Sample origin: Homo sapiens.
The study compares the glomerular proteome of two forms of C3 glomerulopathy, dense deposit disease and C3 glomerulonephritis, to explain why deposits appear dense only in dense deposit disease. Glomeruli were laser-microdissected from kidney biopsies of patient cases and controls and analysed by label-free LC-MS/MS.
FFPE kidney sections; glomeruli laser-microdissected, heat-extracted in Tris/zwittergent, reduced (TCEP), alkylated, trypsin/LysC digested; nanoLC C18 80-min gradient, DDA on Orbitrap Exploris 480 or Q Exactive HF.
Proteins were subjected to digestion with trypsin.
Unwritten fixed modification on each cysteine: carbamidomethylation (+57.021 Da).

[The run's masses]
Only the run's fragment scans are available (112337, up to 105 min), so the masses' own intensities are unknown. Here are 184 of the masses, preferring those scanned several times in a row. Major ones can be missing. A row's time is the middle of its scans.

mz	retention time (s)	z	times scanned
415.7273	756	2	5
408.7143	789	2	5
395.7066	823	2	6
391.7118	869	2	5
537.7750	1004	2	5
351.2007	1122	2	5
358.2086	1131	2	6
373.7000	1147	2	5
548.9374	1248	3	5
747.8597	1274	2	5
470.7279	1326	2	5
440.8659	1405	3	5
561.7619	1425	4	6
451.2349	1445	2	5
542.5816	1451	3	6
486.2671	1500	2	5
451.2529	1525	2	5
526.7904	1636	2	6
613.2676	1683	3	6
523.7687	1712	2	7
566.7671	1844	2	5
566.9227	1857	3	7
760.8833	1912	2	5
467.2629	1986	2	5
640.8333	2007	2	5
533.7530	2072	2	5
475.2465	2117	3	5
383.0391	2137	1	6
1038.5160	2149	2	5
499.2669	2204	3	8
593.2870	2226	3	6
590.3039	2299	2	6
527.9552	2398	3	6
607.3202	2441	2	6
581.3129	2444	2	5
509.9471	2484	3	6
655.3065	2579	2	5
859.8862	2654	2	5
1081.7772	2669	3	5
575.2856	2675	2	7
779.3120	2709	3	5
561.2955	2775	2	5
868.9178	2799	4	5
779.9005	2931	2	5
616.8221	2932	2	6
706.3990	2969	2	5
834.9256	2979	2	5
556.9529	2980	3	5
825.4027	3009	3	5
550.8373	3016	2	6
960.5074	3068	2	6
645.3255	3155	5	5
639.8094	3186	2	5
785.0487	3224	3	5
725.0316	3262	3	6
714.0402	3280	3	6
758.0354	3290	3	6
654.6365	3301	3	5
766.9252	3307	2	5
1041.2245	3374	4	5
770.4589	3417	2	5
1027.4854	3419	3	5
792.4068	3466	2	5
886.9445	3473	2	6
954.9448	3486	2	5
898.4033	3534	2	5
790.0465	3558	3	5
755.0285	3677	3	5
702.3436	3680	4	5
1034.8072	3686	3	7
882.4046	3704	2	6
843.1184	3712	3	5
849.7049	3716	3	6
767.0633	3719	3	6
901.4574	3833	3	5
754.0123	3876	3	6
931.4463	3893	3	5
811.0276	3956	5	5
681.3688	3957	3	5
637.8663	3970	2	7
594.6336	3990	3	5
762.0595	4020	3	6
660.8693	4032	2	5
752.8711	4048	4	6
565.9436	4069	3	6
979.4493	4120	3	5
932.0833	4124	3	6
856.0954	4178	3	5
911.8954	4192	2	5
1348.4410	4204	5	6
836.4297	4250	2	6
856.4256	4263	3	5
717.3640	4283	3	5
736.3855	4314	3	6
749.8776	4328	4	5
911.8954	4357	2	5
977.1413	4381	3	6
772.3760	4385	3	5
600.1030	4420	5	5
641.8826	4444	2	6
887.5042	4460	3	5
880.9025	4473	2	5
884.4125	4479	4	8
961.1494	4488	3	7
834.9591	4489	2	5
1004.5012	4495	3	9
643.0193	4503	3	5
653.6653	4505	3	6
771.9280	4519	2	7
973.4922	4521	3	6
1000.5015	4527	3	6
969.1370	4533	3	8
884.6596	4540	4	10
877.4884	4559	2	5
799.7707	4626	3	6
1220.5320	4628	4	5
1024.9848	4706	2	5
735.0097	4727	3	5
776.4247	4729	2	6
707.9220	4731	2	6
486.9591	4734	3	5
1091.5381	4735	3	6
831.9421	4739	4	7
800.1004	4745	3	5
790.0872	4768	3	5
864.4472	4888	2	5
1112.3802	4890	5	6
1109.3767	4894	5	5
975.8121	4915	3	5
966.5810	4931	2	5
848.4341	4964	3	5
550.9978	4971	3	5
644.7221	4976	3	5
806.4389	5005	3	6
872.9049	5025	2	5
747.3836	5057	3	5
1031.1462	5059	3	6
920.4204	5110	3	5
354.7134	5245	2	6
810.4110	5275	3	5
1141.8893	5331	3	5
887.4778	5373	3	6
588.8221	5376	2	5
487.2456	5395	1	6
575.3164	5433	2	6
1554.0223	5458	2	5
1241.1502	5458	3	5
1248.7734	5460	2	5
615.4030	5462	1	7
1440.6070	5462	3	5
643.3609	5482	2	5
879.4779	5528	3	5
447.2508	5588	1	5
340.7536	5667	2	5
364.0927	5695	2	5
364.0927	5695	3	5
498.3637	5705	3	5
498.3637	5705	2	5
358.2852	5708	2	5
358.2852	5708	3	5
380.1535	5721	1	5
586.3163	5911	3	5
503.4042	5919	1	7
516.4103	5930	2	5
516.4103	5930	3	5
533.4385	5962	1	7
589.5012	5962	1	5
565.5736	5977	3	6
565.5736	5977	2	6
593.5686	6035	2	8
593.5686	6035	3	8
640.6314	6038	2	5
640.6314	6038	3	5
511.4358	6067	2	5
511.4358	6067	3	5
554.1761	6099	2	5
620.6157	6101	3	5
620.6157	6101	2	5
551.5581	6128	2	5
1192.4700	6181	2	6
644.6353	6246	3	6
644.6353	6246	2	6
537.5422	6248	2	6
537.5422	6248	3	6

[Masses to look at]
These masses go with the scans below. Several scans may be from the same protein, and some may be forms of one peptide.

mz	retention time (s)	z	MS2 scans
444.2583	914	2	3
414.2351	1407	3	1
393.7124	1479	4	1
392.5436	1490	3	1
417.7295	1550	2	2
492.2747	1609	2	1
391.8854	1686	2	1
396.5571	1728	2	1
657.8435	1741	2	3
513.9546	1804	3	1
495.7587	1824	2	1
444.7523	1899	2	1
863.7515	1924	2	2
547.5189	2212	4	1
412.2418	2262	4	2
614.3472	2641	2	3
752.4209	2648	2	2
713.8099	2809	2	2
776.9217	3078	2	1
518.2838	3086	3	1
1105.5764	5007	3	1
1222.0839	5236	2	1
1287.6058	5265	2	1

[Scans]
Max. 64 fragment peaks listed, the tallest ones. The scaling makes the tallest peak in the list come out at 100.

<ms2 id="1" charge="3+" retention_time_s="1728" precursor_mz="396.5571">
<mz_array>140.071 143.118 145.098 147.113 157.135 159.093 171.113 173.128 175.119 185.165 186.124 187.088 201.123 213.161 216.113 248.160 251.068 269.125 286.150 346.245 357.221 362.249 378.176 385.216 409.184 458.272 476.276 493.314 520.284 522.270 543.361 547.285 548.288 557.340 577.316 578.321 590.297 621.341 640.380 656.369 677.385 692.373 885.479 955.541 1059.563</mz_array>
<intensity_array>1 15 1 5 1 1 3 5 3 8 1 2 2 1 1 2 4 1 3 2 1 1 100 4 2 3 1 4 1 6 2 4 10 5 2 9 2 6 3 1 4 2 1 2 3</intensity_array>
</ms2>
Peak identities: 147.113 y1 +K, 346.245 y3 +K[+14.0157]G, 493.314 y4 +F, 640.380 y5 +F, 286.150 b2 +ER, 385.216 b3 +V, 548.288 b4 +Y, 186.124 y2-H2O, 885.479 y7-NH3, 269.125 b2-NH3, 357.221 a3, 520.284 a4
Rank 1: ERVYFFK[+14.0157]GK - 0.35
Protein: Vitronectin (VTN, P04004), if the peptide is right

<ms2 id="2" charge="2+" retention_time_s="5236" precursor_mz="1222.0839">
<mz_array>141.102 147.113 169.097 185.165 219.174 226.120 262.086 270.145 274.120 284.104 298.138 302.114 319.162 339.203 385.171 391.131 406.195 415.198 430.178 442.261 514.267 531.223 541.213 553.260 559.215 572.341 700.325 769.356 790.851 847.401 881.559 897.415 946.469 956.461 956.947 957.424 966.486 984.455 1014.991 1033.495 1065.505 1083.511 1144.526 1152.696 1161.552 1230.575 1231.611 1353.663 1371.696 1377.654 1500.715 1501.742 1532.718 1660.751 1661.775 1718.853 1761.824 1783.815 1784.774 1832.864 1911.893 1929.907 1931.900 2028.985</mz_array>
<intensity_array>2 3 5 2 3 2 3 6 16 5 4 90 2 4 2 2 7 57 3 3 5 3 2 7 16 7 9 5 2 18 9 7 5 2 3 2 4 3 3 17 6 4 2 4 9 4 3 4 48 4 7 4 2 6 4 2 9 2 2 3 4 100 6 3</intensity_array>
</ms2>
Peak identities: 147.113 y1 +K, 319.162 y3 +GD, 406.195 y4 +S, 553.260 y5 +F, 700.325 y6 +F, 847.401 y7 +F, 946.469 y8 +V, 1033.495 y9 +S, 1161.552 y10 +Q, 1371.696 y12 +PI, 1500.715 y13 +E, 1660.751 y14 +C, 1761.824 y15 +T, 1832.864 y16 +A, 1929.907 y17 +P, 2028.985 y18 +V, 1014.991 y18 2+, 302.114 b2 +DW, 415.198 b3 +L, 514.267 b4 +V, 1144.526 y10-NH3, 1353.663 y12-H2O, 1911.893 y17-H2O, 956.461 y17-H2O 2+, 956.947 y17-NH3 2+, 284.104 b2-H2O, 274.120 a2, 141.102 int(PA-CO), 169.097 int(PA), 262.086 int(TC), 270.145 int(PAT), 339.203 int(PIQ), 391.131 int(TCE), 430.178 int(PATC), 559.215 int(PATCE)
Rank 1: DWLVPATCEPIQSVFFFSGDK - 0.99
Protein: Vitronectin (VTN, P04004)

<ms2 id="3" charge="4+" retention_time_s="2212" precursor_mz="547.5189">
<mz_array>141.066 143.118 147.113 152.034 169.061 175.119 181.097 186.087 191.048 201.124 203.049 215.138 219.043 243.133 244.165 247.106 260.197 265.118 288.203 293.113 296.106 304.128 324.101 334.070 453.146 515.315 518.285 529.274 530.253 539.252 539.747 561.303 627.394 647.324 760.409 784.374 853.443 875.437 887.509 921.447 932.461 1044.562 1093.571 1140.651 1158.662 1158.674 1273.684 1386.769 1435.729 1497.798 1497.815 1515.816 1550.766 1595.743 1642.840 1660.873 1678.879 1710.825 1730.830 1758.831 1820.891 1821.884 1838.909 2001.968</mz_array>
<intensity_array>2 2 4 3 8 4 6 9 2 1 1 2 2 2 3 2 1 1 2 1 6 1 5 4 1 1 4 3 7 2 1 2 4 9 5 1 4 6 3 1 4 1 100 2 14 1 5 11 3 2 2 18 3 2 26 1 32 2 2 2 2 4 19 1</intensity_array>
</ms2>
Peak identities: 147.113 y1 +K, 244.165 y2 +P, 561.303 y5 +PGY, 887.509 y8 +AVR, 515.315 y9 2+ +K[+14.0157], 1158.662 y10 +E, 1273.684 y11 +D, 1386.769 y12 +L, 1515.816 y13 +E, 1678.879 y14 +Y, 1838.909 y15 +C, 2001.968 y16 +Y, 186.087 b2 +GQ, 1140.651 y10-H2O, 1497.798 y13-H2O, 1660.873 y14-H2O, 1820.891 y15-H2O, 1821.884 y15-NH3, 169.061 b2-NH3, 453.146 int(CYE)
Rank 1: GQYCYELDEK[+14.0157]AVRPGYPK - 0.90
Protein: Vitronectin (VTN, P04004)

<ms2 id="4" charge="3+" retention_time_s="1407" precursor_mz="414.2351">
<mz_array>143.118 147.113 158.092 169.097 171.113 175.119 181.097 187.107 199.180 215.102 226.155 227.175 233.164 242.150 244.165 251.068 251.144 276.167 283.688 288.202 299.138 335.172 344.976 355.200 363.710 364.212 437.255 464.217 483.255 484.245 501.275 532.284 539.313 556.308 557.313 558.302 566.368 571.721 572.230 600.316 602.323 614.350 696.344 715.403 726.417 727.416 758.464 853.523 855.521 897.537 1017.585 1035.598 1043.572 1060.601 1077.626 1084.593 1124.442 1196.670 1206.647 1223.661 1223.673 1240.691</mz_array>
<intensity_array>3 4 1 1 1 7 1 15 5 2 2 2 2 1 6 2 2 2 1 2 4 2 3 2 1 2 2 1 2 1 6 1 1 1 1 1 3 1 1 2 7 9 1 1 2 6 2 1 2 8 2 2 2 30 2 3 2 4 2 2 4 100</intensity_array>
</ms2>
Peak identities: 175.119 y1 +R, 276.167 y2 +T, 758.464 y6, 1077.626 y8 +YR, 539.313 y8 2+, 696.344 b5, 158.092 y1-NH3, 897.537 y7-NH3, 1060.601 y8-NH3, 299.138 a2, 1240.691 precursor
Rank 1: YYRVNLRTR - 0.99
Protein: Vitronectin (VTN, P04004)

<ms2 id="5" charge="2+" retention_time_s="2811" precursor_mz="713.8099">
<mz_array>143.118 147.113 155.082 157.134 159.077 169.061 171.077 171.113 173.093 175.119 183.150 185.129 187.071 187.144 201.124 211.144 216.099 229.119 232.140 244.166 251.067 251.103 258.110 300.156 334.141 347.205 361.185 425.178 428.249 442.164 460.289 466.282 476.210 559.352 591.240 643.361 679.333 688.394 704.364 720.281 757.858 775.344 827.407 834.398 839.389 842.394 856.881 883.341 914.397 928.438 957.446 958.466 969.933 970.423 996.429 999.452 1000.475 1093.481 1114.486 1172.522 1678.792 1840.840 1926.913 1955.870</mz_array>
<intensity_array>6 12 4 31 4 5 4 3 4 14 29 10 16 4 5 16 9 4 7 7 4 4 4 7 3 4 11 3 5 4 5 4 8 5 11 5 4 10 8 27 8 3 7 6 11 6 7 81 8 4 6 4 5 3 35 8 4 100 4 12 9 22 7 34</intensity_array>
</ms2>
Peak identities: 175.119 y1 +R, 232.140 y2 +G, 361.185 y3 +E, 476.210 y4 +D, 591.240 y5 +D, 720.281 y6 +E, 883.341 y7 +Y, 996.429 y8 +L, 1093.481 y9 +P, 187.071 b2 +EG, 334.141 b3 +F, 169.061 b2-H2O, 159.077 a2, 183.150 int(PL-CO), 211.144 int(PL)
Rank 1: EGFPLYEDDEGR - 0.99
Protein: Partitioning defective 3 homolog B (PARD3B, Q8TEW8)

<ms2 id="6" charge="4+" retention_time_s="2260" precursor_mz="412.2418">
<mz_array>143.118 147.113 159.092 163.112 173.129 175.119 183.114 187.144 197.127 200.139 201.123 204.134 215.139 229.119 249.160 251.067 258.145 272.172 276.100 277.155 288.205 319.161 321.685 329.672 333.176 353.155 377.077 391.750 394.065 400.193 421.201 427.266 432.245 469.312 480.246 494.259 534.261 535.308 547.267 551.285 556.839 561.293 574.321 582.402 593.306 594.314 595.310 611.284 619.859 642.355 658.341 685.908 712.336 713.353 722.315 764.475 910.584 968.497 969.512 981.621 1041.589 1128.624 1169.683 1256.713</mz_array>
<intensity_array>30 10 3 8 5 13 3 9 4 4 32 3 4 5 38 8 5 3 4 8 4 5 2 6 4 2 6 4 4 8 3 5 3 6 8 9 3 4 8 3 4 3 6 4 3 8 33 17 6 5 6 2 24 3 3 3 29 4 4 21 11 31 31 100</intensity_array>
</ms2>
Peak identities: none made
Rank 1: no confident match

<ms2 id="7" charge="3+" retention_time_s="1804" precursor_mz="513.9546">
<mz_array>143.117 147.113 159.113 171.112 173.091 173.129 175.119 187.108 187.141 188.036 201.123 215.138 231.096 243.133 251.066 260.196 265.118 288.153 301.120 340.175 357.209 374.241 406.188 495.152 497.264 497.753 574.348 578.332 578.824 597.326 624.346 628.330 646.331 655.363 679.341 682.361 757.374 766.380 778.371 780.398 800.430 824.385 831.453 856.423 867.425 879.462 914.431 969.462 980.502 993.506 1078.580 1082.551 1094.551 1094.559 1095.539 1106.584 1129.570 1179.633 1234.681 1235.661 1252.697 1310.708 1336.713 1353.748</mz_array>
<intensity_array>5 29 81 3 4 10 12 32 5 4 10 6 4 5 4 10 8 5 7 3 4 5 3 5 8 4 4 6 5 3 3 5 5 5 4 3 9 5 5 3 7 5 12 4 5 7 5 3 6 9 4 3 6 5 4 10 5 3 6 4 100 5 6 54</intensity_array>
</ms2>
Peak identities: 147.113 y1 +K, 260.196 y2 +L, 374.241 y3 +N, 574.348 y5 +SI, 578.332 y10 2+, 1252.697 y11 +P, 1353.748 y12 +T, 187.108 b2 +SV, 288.153 b3 +T, 357.209 y3-NH3, 1234.681 y11-H2O, 1235.661 y11-NH3, 1336.713 y12-NH3, 159.113 a2, 173.129 int(VT-CO), 201.123 int(VT)
Rank 1: SVTPARQPESINLK - 0.99
Protein: Partitioning defective 3 homolog B (PARD3B, Q8TEW8)

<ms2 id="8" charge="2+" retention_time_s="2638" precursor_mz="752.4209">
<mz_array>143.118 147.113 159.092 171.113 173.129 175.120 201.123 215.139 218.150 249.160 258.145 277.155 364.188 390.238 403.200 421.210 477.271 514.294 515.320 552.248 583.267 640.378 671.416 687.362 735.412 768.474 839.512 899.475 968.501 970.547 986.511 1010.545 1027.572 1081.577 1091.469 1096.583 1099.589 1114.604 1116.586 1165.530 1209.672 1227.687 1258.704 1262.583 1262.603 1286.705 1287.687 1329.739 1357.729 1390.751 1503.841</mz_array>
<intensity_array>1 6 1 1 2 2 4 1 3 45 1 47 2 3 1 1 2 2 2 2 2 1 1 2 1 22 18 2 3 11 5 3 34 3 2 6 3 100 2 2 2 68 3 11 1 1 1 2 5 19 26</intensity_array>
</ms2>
Peak identities: 147.113 y1 +K, 218.150 y2 +A, 515.320 y5 +PSL, 671.416 y6 +R, 768.474 y7 +P, 839.512 y8 +A, 970.547 y9 +M, 1027.572 y10 +G, 514.294 y10 2+, 1114.604 y11 +S, 1227.687 y12 +I, 1390.751 y13 +Y, 277.155 b2 +IY, 390.238 b3 +I, 477.271 b4 +S, 1357.729 b13, 201.123 y2-NH3, 1010.545 y10-NH3, 1209.672 y12-H2O, 687.362 y13-NH3 2+, 249.160 a2, 1329.739 a13, 1503.841 precursor, 258.145 int(ISG), 364.188 int(YIS), 421.210 int(YISG)
Rank 1: IYISGMAPRPSLAK - 0.99
Protein: Vitronectin (VTN, P04004)

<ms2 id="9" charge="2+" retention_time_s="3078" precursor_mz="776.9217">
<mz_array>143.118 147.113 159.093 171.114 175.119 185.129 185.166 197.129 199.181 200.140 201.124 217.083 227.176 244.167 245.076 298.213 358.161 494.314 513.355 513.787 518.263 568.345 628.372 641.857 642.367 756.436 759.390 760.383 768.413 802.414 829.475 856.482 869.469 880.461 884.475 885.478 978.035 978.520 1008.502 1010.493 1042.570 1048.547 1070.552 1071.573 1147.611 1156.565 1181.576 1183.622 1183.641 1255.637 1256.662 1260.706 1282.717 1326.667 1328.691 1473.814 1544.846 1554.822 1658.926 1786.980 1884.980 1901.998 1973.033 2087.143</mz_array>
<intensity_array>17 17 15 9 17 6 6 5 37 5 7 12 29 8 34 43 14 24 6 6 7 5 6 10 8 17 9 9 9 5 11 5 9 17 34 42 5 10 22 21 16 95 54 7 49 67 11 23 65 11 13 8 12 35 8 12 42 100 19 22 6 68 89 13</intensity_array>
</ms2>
Peak identities: 147.113 y1 +K, 494.314 y4 +PLH, 880.461 y7 +EQE, 1156.565 y9 +FE, 1255.637 y10 +V, 1326.667 y11 +A, 227.176 b2 +LI, 298.213 b3 +A, 199.181 a2, 768.413 precursor-NH3 2+
Rank 1: LIAVFEEQEPLHK - 0.99
Protein: Partitioning defective 3 homolog B (PARD3B, Q8TEW8)

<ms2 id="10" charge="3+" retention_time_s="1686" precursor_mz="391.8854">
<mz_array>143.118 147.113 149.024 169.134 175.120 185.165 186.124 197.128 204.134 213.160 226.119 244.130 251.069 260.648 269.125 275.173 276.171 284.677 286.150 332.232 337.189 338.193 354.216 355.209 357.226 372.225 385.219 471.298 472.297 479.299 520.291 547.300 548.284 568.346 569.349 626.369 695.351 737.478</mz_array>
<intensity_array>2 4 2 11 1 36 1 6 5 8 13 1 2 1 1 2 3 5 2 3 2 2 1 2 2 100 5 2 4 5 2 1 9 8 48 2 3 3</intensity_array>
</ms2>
Peak identities: 147.113 y1 +K, 204.134 y2 +G, 332.232 y3 +K, 479.299 y4 +F, 626.369 y5 +F, 286.150 b2 +ER, 385.219 b3 +V, 548.284 b4 +Y, 695.351 b5 +F, 186.124 y2-H2O, 269.125 b2-NH3, 357.226 a3, 520.291 a4
Rank 1: ERVYFFKGK - 0.90
Protein: Vitronectin (VTN, P04004)

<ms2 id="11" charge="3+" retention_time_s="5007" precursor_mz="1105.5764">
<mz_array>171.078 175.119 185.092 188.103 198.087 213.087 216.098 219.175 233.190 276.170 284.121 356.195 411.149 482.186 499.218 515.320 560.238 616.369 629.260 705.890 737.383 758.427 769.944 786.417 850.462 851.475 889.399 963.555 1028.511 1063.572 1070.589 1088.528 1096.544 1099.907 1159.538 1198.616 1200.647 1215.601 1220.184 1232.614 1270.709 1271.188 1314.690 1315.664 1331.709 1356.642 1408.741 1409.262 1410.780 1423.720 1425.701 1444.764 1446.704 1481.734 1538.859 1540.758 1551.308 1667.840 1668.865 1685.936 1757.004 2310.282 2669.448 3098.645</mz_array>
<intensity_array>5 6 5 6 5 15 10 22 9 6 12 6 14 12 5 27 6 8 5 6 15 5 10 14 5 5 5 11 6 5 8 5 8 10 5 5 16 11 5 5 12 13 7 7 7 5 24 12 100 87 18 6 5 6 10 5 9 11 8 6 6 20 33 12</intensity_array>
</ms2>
Peak identities: 515.320 y5, 616.369 y6 +T, 1200.647 y12, 1410.780 y14 +PI, 705.890 y14 2+, 1538.859 y15 +K, 769.944 y15 2+, 1685.936 y16 +F, 1757.004 y17 +A, 1070.589 y21 2+, 2310.282 y23 +VA, 1220.184 y24 2+ +E, 1270.709 y25 2+ +T, 2669.448 y26 +E, 1408.741 y27 2+ +F, 216.098 b2 +QS, 499.218 b5 +PDA, 198.087 b2-H2O, 411.149 b4-NH3, 482.186 b5-NH3, 629.260 b6-NH3, 1540.758 b15-H2O, 188.103 a2, 1099.907 precursor-NH3 3+, 185.092 int(SP), 213.087 int(PD), 276.170 int(FK), 560.238 int(PDAFE)
Rank 1: QSPDAFETEVAAQLAAFKPIGGEIEVTPSALK - 0.90
Protein: Partitioning defective 3 homolog B (PARD3B, Q8TEW8)

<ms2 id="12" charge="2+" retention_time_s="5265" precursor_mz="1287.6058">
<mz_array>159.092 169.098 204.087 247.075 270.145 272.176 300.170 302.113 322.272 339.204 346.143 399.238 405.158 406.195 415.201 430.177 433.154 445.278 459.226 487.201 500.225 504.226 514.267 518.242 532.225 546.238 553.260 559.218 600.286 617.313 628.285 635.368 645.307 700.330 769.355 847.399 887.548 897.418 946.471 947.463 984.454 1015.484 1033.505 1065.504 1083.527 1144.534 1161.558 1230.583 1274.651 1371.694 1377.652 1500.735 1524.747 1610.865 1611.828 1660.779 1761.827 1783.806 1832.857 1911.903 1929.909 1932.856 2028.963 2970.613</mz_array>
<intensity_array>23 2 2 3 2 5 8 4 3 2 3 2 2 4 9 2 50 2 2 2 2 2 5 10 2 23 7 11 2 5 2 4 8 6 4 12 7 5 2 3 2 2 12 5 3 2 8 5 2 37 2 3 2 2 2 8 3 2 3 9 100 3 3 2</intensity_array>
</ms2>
Relative to scan 2, this peptide measures about 131.04 Da heavier. Recurring here: that scan's y10, y12, y13, y14, y15, y16, y17 and y18. Moved by the same mass: scan 2's b2 to 433.154 (b3 here), b3 to 546.238 (b4 here), b4 to 645.307 (b5 here).
Peak identities: 406.195 y4, 553.260 y5 +F, 700.330 y6 +F, 847.399 y7 +F, 946.471 y8 +V, 1033.505 y9 +S, 1161.558 y10 +Q, 1274.651 y11 +I, 1371.694 y12 +P, 1500.735 y13 +E, 1660.779 y14 +C, 1761.827 y15 +T, 1832.857 y16 +A, 1929.909 y17 +P, 2028.963 y18 +V, 247.075 b2 +MD, 433.154 b3 +W, 546.238 b4 +L, 645.307 b5 +V, 1015.484 y9-H2O, 1144.534 y10-NH3, 1911.903 y17-H2O, 405.158 a3, 518.242 a4, 617.313 a5, 169.098 int(PA), 270.145 int(PAT), 272.176 int(WL-CO), 300.170 int(WL), 302.113 int(DW), 339.204 int(PIQ), 399.238 int(WLV), 415.201 int(DWL), 430.177 int(PATC), 514.267 int(DWLV), 559.218 int(PATCE), 159.092 imm W
Rank 1: MDWLVPATCEPIQSVFFFSGDK - 0.99
Protein: Vitronectin (VTN, P04004)

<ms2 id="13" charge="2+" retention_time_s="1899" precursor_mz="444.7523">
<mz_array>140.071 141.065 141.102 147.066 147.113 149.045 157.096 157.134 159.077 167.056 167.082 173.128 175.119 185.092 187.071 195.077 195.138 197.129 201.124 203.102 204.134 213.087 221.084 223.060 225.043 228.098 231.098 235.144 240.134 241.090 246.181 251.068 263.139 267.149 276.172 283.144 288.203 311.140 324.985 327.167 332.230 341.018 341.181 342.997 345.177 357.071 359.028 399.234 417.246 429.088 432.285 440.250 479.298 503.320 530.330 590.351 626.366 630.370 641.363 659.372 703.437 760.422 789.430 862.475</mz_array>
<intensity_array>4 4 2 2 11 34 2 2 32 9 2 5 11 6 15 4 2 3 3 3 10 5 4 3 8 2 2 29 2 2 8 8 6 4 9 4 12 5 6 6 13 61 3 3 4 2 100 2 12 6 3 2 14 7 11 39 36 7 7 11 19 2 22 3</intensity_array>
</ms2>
Against scan 10, the neutral mass is about 285.14 Da lighter. Shared peaks include that scan's y1, y2, y3, y4 and y5. Shifted by that mass: scan 10's b4 to 263.139 (b2 here).
Peak identities: 147.113 y1 +K, 204.134 y2 +G, 332.230 y3 +K, 479.298 y4 +F, 626.366 y5 +F, 789.430 y6 +Y, 263.139 b2 +VY, 235.144 a2
Rank 1: VYFFKGK - 0.99
Protein: Vitronectin (VTN, P04004) (or a close relative)

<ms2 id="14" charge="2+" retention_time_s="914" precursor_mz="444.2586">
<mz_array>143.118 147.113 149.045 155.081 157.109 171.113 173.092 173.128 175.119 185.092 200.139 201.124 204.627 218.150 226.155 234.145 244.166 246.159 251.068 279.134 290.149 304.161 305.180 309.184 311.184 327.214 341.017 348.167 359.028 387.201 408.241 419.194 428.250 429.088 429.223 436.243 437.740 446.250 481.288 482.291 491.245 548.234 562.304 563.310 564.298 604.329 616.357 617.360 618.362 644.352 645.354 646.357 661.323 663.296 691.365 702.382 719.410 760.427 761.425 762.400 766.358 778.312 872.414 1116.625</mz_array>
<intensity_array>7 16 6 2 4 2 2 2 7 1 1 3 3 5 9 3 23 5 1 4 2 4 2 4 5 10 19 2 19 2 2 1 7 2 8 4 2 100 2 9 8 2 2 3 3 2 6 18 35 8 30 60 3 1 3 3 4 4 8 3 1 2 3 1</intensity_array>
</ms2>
Peak identities: 147.113 y1 +K, 244.166 y2 +P, 171.113 b2 +AV, 327.214 b3 +R, 481.288 b5 +PG, 644.352 b6 +Y, 226.155 y2-H2O, 143.118 a2, 616.357 a6
Rank 1: AVRPGYPK - 0.90
Protein: Vitronectin (VTN, P04004)

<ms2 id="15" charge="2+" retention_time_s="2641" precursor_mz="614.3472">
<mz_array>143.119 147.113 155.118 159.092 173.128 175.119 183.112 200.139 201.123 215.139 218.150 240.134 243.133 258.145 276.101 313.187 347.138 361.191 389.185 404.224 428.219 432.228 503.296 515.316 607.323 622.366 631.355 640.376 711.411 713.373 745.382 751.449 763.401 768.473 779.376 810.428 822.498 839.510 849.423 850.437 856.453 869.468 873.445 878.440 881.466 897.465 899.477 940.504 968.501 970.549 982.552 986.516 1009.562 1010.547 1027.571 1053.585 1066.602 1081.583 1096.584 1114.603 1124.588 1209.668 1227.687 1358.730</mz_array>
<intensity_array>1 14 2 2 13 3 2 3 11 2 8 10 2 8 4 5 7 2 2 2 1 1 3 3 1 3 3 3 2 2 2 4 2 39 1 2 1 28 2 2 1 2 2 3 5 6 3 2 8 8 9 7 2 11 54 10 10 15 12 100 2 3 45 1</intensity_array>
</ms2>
Compared with scan 8, this peptide measures about 276.15 Da lighter. Recurring here: that scan's y1, y2, y5, y7, y8, y9, y10 and y11. Moved by the same mass: scan 8's b4 to 201.123 (b2 here), b13 to 1081.583 (b11 here).
Peak identities: 147.113 y1 +K, 218.150 y2 +A, 515.316 y5 +PSL, 768.473 y7 +PR, 839.510 y8 +A, 970.549 y9 +M, 1027.571 y10 +G, 1114.603 y11 +S, 201.123 b2 +IS, 258.145 b3 +G, 389.185 b4 +M, 713.373 b7 +APR, 810.428 b8 +P, 897.465 b9 +S, 1010.547 b10 +L, 1081.583 b11 +A, 200.139 y2-H2O, 751.449 y7-NH3, 1009.562 y10-H2O, 1096.584 y11-H2O, 183.112 b2-H2O, 240.134 b3-H2O, 173.128 a2, 361.191 a4, 869.468 a9, 982.552 a10, 1053.585 a11, 1227.687 precursor, 276.101 int(SGM), 347.138 int(SGMA), 622.366 int(PRPSLA)
Rank 1: ISGMAPRPSLAK - 0.99
Protein: Vitronectin (VTN, P04004)

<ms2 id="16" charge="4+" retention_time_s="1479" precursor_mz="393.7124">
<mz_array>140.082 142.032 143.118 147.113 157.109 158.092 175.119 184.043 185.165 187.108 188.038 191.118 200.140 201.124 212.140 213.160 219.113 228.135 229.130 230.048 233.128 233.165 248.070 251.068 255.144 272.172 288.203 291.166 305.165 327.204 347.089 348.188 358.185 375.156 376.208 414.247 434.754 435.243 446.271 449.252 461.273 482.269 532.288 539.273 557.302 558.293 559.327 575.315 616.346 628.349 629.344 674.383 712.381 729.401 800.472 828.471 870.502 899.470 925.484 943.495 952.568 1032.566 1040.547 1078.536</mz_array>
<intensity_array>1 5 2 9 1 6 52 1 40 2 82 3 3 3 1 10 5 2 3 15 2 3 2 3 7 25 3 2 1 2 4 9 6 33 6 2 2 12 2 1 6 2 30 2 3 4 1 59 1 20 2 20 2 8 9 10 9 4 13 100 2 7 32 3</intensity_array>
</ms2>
Peak identities: 175.119 y1 +R, 272.172 y2 +P, 532.288 y4 +PY, 629.344 y5 +P, 628.349 b5, 729.401 b6 +T, 828.471 b7 +V, 943.495 b8 +D, 1040.547 b9 +P, 157.109 y1-H2O, 158.092 y1-NH3, 255.144 y2-NH3, 712.381 b6-NH3, 925.484 b8-H2O, 800.472 a7, 201.124 int(TV)
Rank 1: TRRVDTVDPPYPR - 0.99
Protein: Vitronectin (VTN, P04004)

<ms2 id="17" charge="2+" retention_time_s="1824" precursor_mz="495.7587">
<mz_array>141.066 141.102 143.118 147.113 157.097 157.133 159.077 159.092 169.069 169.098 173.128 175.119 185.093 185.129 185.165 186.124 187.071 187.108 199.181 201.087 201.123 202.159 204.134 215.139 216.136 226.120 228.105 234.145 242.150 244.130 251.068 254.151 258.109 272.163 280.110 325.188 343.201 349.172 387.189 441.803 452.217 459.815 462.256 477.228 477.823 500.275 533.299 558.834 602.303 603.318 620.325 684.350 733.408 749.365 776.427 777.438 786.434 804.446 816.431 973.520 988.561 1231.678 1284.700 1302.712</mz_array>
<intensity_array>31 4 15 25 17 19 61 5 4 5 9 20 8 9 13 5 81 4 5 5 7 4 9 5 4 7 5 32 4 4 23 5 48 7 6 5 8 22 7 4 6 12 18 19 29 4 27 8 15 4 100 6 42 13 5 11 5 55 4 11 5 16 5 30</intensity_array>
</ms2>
Peak identities: 147.113 y1 +K, 234.145 y2 +S, 349.172 y3 +D, 462.256 y4 +L, 620.325 y6 +SA, 733.408 y7 +L, 804.446 y8 +A, 187.071 b2 +GE, 258.109 b3 +A, 216.136 y2-H2O, 786.434 y8-H2O, 159.077 a2, 157.133 int(AL-CO), 173.128 int(LS-CO), 185.129 int(AL), 201.087 int(EA), 201.123 int(LS), 254.151 int(ALS-H2O), 272.163 int(ALS), 387.189 int(SALD)
Rank 1: GEALSALDSK - 0.99
Protein: Vesicle-trafficking protein SEC22b (SEC22B, O75396)

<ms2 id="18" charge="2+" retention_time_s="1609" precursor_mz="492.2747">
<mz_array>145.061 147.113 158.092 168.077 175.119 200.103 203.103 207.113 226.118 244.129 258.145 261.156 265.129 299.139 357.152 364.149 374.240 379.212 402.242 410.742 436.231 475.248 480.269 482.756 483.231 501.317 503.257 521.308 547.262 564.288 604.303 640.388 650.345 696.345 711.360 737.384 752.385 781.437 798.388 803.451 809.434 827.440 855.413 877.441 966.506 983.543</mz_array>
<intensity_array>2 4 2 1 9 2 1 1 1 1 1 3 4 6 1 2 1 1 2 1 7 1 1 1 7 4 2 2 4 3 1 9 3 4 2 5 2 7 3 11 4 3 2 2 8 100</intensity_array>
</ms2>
Relative to scan 4, this peptide measures about 257.15 Da lighter. The peaks in common include that scan's b5 and y1. Moved by the same mass, divided by the ion's charge: scan 4's y6 to 501.317 (y4 here), y8 2+ to 410.742 (y6 2+ here).
Peak identities: 175.119 y1 +R, 402.242 y3 +NL, 501.317 y4 +V, 410.742 y6 2+ +YR, 483.231 b3 +YYR, 696.345 b5 +VN, 809.434 b6 +L, 158.092 y1-NH3, 640.388 y5-NH3, 803.451 y6-NH3, 564.288 b4-H2O, 299.139 a2, 781.437 a6, 983.543 precursor
Rank 1: YYRVNLR - 0.99
Protein: Vitronectin (VTN, P04004)
Probable co-eluting peptide: SGTSEFLNK (2+), giving 145.061 b2, 147.113 y1, 261.156 y2, 374.240 y3, 521.308 y4, 650.345 y5, 737.384 y6

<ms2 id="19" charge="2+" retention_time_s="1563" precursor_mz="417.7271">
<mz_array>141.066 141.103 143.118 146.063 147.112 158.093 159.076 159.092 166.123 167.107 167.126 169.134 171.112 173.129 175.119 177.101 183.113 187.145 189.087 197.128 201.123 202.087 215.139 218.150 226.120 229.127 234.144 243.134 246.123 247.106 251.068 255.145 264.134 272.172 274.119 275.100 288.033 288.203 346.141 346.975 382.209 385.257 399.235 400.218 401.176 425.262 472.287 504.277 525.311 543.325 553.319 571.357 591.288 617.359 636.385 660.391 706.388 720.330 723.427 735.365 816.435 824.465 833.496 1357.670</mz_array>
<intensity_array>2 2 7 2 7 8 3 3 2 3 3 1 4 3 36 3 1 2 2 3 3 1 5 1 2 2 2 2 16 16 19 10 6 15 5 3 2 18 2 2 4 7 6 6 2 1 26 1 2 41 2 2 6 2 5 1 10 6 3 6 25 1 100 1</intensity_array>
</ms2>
Peak identities: 175.119 y1 +R, 272.172 y2 +P, 385.257 y3 +L, 472.287 y4 +S, 543.325 y5 +A, 706.388 y6 +Y, 158.093 y1-NH3, 255.145 y2-NH3, 525.311 y5-H2O, 274.119 b2-H2O, 275.100 b2-NH3, 346.141 b3-NH3, 264.134 a2
Rank 1: QYASLPR - 0.99
Protein: Partitioning defective 3 homolog B (PARD3B, Q8TEW8)

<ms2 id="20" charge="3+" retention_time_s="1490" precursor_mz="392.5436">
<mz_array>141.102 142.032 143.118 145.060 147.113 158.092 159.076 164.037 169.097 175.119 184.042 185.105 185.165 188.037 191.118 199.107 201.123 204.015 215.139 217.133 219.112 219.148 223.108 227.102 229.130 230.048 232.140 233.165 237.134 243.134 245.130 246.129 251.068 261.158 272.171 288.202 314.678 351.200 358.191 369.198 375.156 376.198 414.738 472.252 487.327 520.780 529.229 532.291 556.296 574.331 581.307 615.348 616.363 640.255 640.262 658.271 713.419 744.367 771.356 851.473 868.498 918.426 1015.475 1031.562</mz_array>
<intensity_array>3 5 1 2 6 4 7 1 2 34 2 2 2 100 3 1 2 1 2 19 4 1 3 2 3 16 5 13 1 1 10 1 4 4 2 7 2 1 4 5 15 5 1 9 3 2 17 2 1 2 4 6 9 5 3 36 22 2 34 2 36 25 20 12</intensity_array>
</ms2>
Peak identities: 175.119 y1 +R, 288.202 y2 +L, 615.348 y5 +PTE, 868.498 y7 +PR, 1031.562 y8 +Y, 145.060 b2 +GS, 158.092 y1-NH3, 851.473 y7-NH3
Rank 1: GSYPRPTELR - 0.98
Protein: Partitioning defective 3 homolog B (PARD3B, Q8TEW8)

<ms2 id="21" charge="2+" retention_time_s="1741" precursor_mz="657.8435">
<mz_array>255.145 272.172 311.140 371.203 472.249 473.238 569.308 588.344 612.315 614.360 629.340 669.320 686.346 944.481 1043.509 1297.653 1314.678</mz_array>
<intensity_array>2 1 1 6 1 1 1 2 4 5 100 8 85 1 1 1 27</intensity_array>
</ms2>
Relative to scan 16, the neutral mass is about 257.15 Da lighter. Recurring here: scan 16's y2 and y5. Shifted by that mass: scan 16's b5 to 371.203 (b3 here), b6 to 472.249 (b4 here), b8 to 686.346 (b6 here).
Peak identities: 272.172 y2 +PR, 629.340 y5 +PPY, 944.481 y8 +TVD, 371.203 b3 +RVD, 472.249 b4 +T, 686.346 b6 +VD, 1043.509 b9 +PPY, 255.145 y2-NH3, 612.315 y5-NH3, 669.320 b6-NH3, 1314.678 precursor
Rank 1: RVDTVDPPYPR - 0.90
Protein: Vitronectin (VTN, P04004)

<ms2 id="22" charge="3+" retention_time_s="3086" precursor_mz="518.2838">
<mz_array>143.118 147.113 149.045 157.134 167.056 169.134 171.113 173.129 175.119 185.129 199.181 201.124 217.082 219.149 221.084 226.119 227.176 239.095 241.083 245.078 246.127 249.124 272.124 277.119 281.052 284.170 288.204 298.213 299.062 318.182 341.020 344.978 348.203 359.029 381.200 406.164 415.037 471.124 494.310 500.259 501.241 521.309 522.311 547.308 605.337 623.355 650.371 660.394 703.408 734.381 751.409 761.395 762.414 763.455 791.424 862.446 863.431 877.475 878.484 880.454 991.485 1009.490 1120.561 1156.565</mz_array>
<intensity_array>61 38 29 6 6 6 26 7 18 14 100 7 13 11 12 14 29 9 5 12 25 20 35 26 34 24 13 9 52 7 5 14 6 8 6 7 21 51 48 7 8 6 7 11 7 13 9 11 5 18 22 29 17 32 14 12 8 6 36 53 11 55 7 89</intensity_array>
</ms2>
Same neutral mass as scan 9, in a different charge state and at about the same time. Recurring here: that scan's b2, b3, y1, y4, y7 and y9.
Peak identities: 147.113 y1 +K, 284.170 y2 +H, 494.310 y4 +PL, 623.355 y5 +E, 751.409 y6 +Q, 880.454 y7 +E, 1009.490 y8 +E, 1156.565 y9 +F, 227.176 b2 +LI, 298.213 b3 +A, 605.337 y5-H2O, 734.381 y6-NH3, 862.446 y7-H2O, 863.431 y7-NH3, 991.485 y8-H2O, 199.181 a2, 143.118 int(AV-CO), 157.134 int(IA-CO), 171.113 int(AV), 185.129 int(IA), 249.124 int(FE-CO), 277.119 int(FE), 318.182 int(AVF), 348.203 int(PLH), 406.164 int(FEE)
Rank 1: LIAVFEEQEPLHK - 0.99
Protein: Partitioning defective 3 homolog B (PARD3B, Q8TEW8)

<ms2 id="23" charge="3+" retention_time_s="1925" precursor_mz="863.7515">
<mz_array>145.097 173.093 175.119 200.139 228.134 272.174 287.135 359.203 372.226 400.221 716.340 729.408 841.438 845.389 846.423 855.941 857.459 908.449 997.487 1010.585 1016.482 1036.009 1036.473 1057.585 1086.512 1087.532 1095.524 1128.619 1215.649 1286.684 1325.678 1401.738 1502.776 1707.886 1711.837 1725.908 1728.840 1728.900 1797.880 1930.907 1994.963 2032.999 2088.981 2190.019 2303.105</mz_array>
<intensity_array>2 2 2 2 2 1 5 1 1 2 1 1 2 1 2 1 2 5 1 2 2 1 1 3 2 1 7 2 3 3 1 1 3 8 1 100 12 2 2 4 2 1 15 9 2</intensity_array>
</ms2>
Peak identities: 175.119 y1 +R, 272.174 y2 +P, 359.203 y3 +S, 729.408 y6 +QNK, 857.459 y7 +Q, 1057.585 y9 +SL, 1128.619 y10 +A, 1215.649 y11 +S, 1286.684 y12 +A, 1502.776 y14 +TD, 1728.840 y16 +PE, 908.449 y17 2+ +S, 1930.907 y18 +D, 1016.482 y19 2+ +T, 2088.981 y20 +G, 2190.019 y21 +T, 1095.524 y21 2+, 2303.105 y22 +L, 173.093 b2 +TA, 287.135 b3 +N, 400.221 b4 +L, 1711.837 y16-NH3, 855.941 y16-H2O 2+, 1797.880 y17-H2O, 1036.473 y20-NH3 2+, 1086.512 y21-H2O 2+, 145.097 a2, 372.226 a4, 200.139 int(NL-CO), 228.134 int(NL)
Rank 1: TANLTGTDSPETDASASLQQNKSPR - 0.99
Protein: Partitioning defective 3 homolog B (PARD3B, Q8TEW8)

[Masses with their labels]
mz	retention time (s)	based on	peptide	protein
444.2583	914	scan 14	AVRPGYPK	VTN
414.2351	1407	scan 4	YYRVNLRTR	VTN
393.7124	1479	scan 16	TRRVDTVDPPYPR	VTN
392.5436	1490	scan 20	GSYPRPTELR	PARD3B
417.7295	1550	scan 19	QYASLPR	PARD3B
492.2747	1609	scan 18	YYRVNLR	VTN
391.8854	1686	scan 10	ERVYFFKGK	VTN
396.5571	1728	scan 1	ERVYFFK[+14.0157]GK (only a guess)	VTN, if the peptide is right
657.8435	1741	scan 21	RVDTVDPPYPR	VTN
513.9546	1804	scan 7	SVTPARQPESINLK	PARD3B
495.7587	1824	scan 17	GEALSALDSK	SEC22B
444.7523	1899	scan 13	VYFFKGK	VTN (or a close relative)
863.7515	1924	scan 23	TANLTGTDSPETDASASLQQNKSPR	PARD3B
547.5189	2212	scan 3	GQYCYELDEK[+14.0157]AVRPGYPK	VTN
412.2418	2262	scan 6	unknown	-
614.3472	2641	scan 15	ISGMAPRPSLAK	VTN
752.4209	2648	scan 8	IYISGMAPRPSLAK	VTN
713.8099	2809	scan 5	EGFPLYEDDEGR	PARD3B
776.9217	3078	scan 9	LIAVFEEQEPLHK	PARD3B
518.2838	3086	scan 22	LIAVFEEQEPLHK	PARD3B
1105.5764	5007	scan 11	QSPDAFETEVAAQLAAFKPIGGEIEVTPSALK	PARD3B
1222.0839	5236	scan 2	DWLVPATCEPIQSVFFFSGDK	VTN
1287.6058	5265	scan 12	MDWLVPATCEPIQSVFFFSGDK	VTN

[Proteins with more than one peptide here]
- Scans 2, 3, 4, 8, 10, 12, 13, 14, 15, 16, 18 and 21: 12 peptides of Vitronectin (VTN, P04004). These scans cover residues 177-194, 269-277, 354-367 and 422-463 of its 478 residues. 1 of the peptides could also come from a close relative. Scan 1 may belong here too.
- Scans 5, 7, 9, 11, 19, 20, 22 and 23: 7 peptides of Partitioning defective 3 homolog B (PARD3B, Q8TEW8). These scans cover residues 75-87, 99-130, 330-354, 693-706, 1039-1050, 1081-1087 and 1124-1133 of its 1205 residues.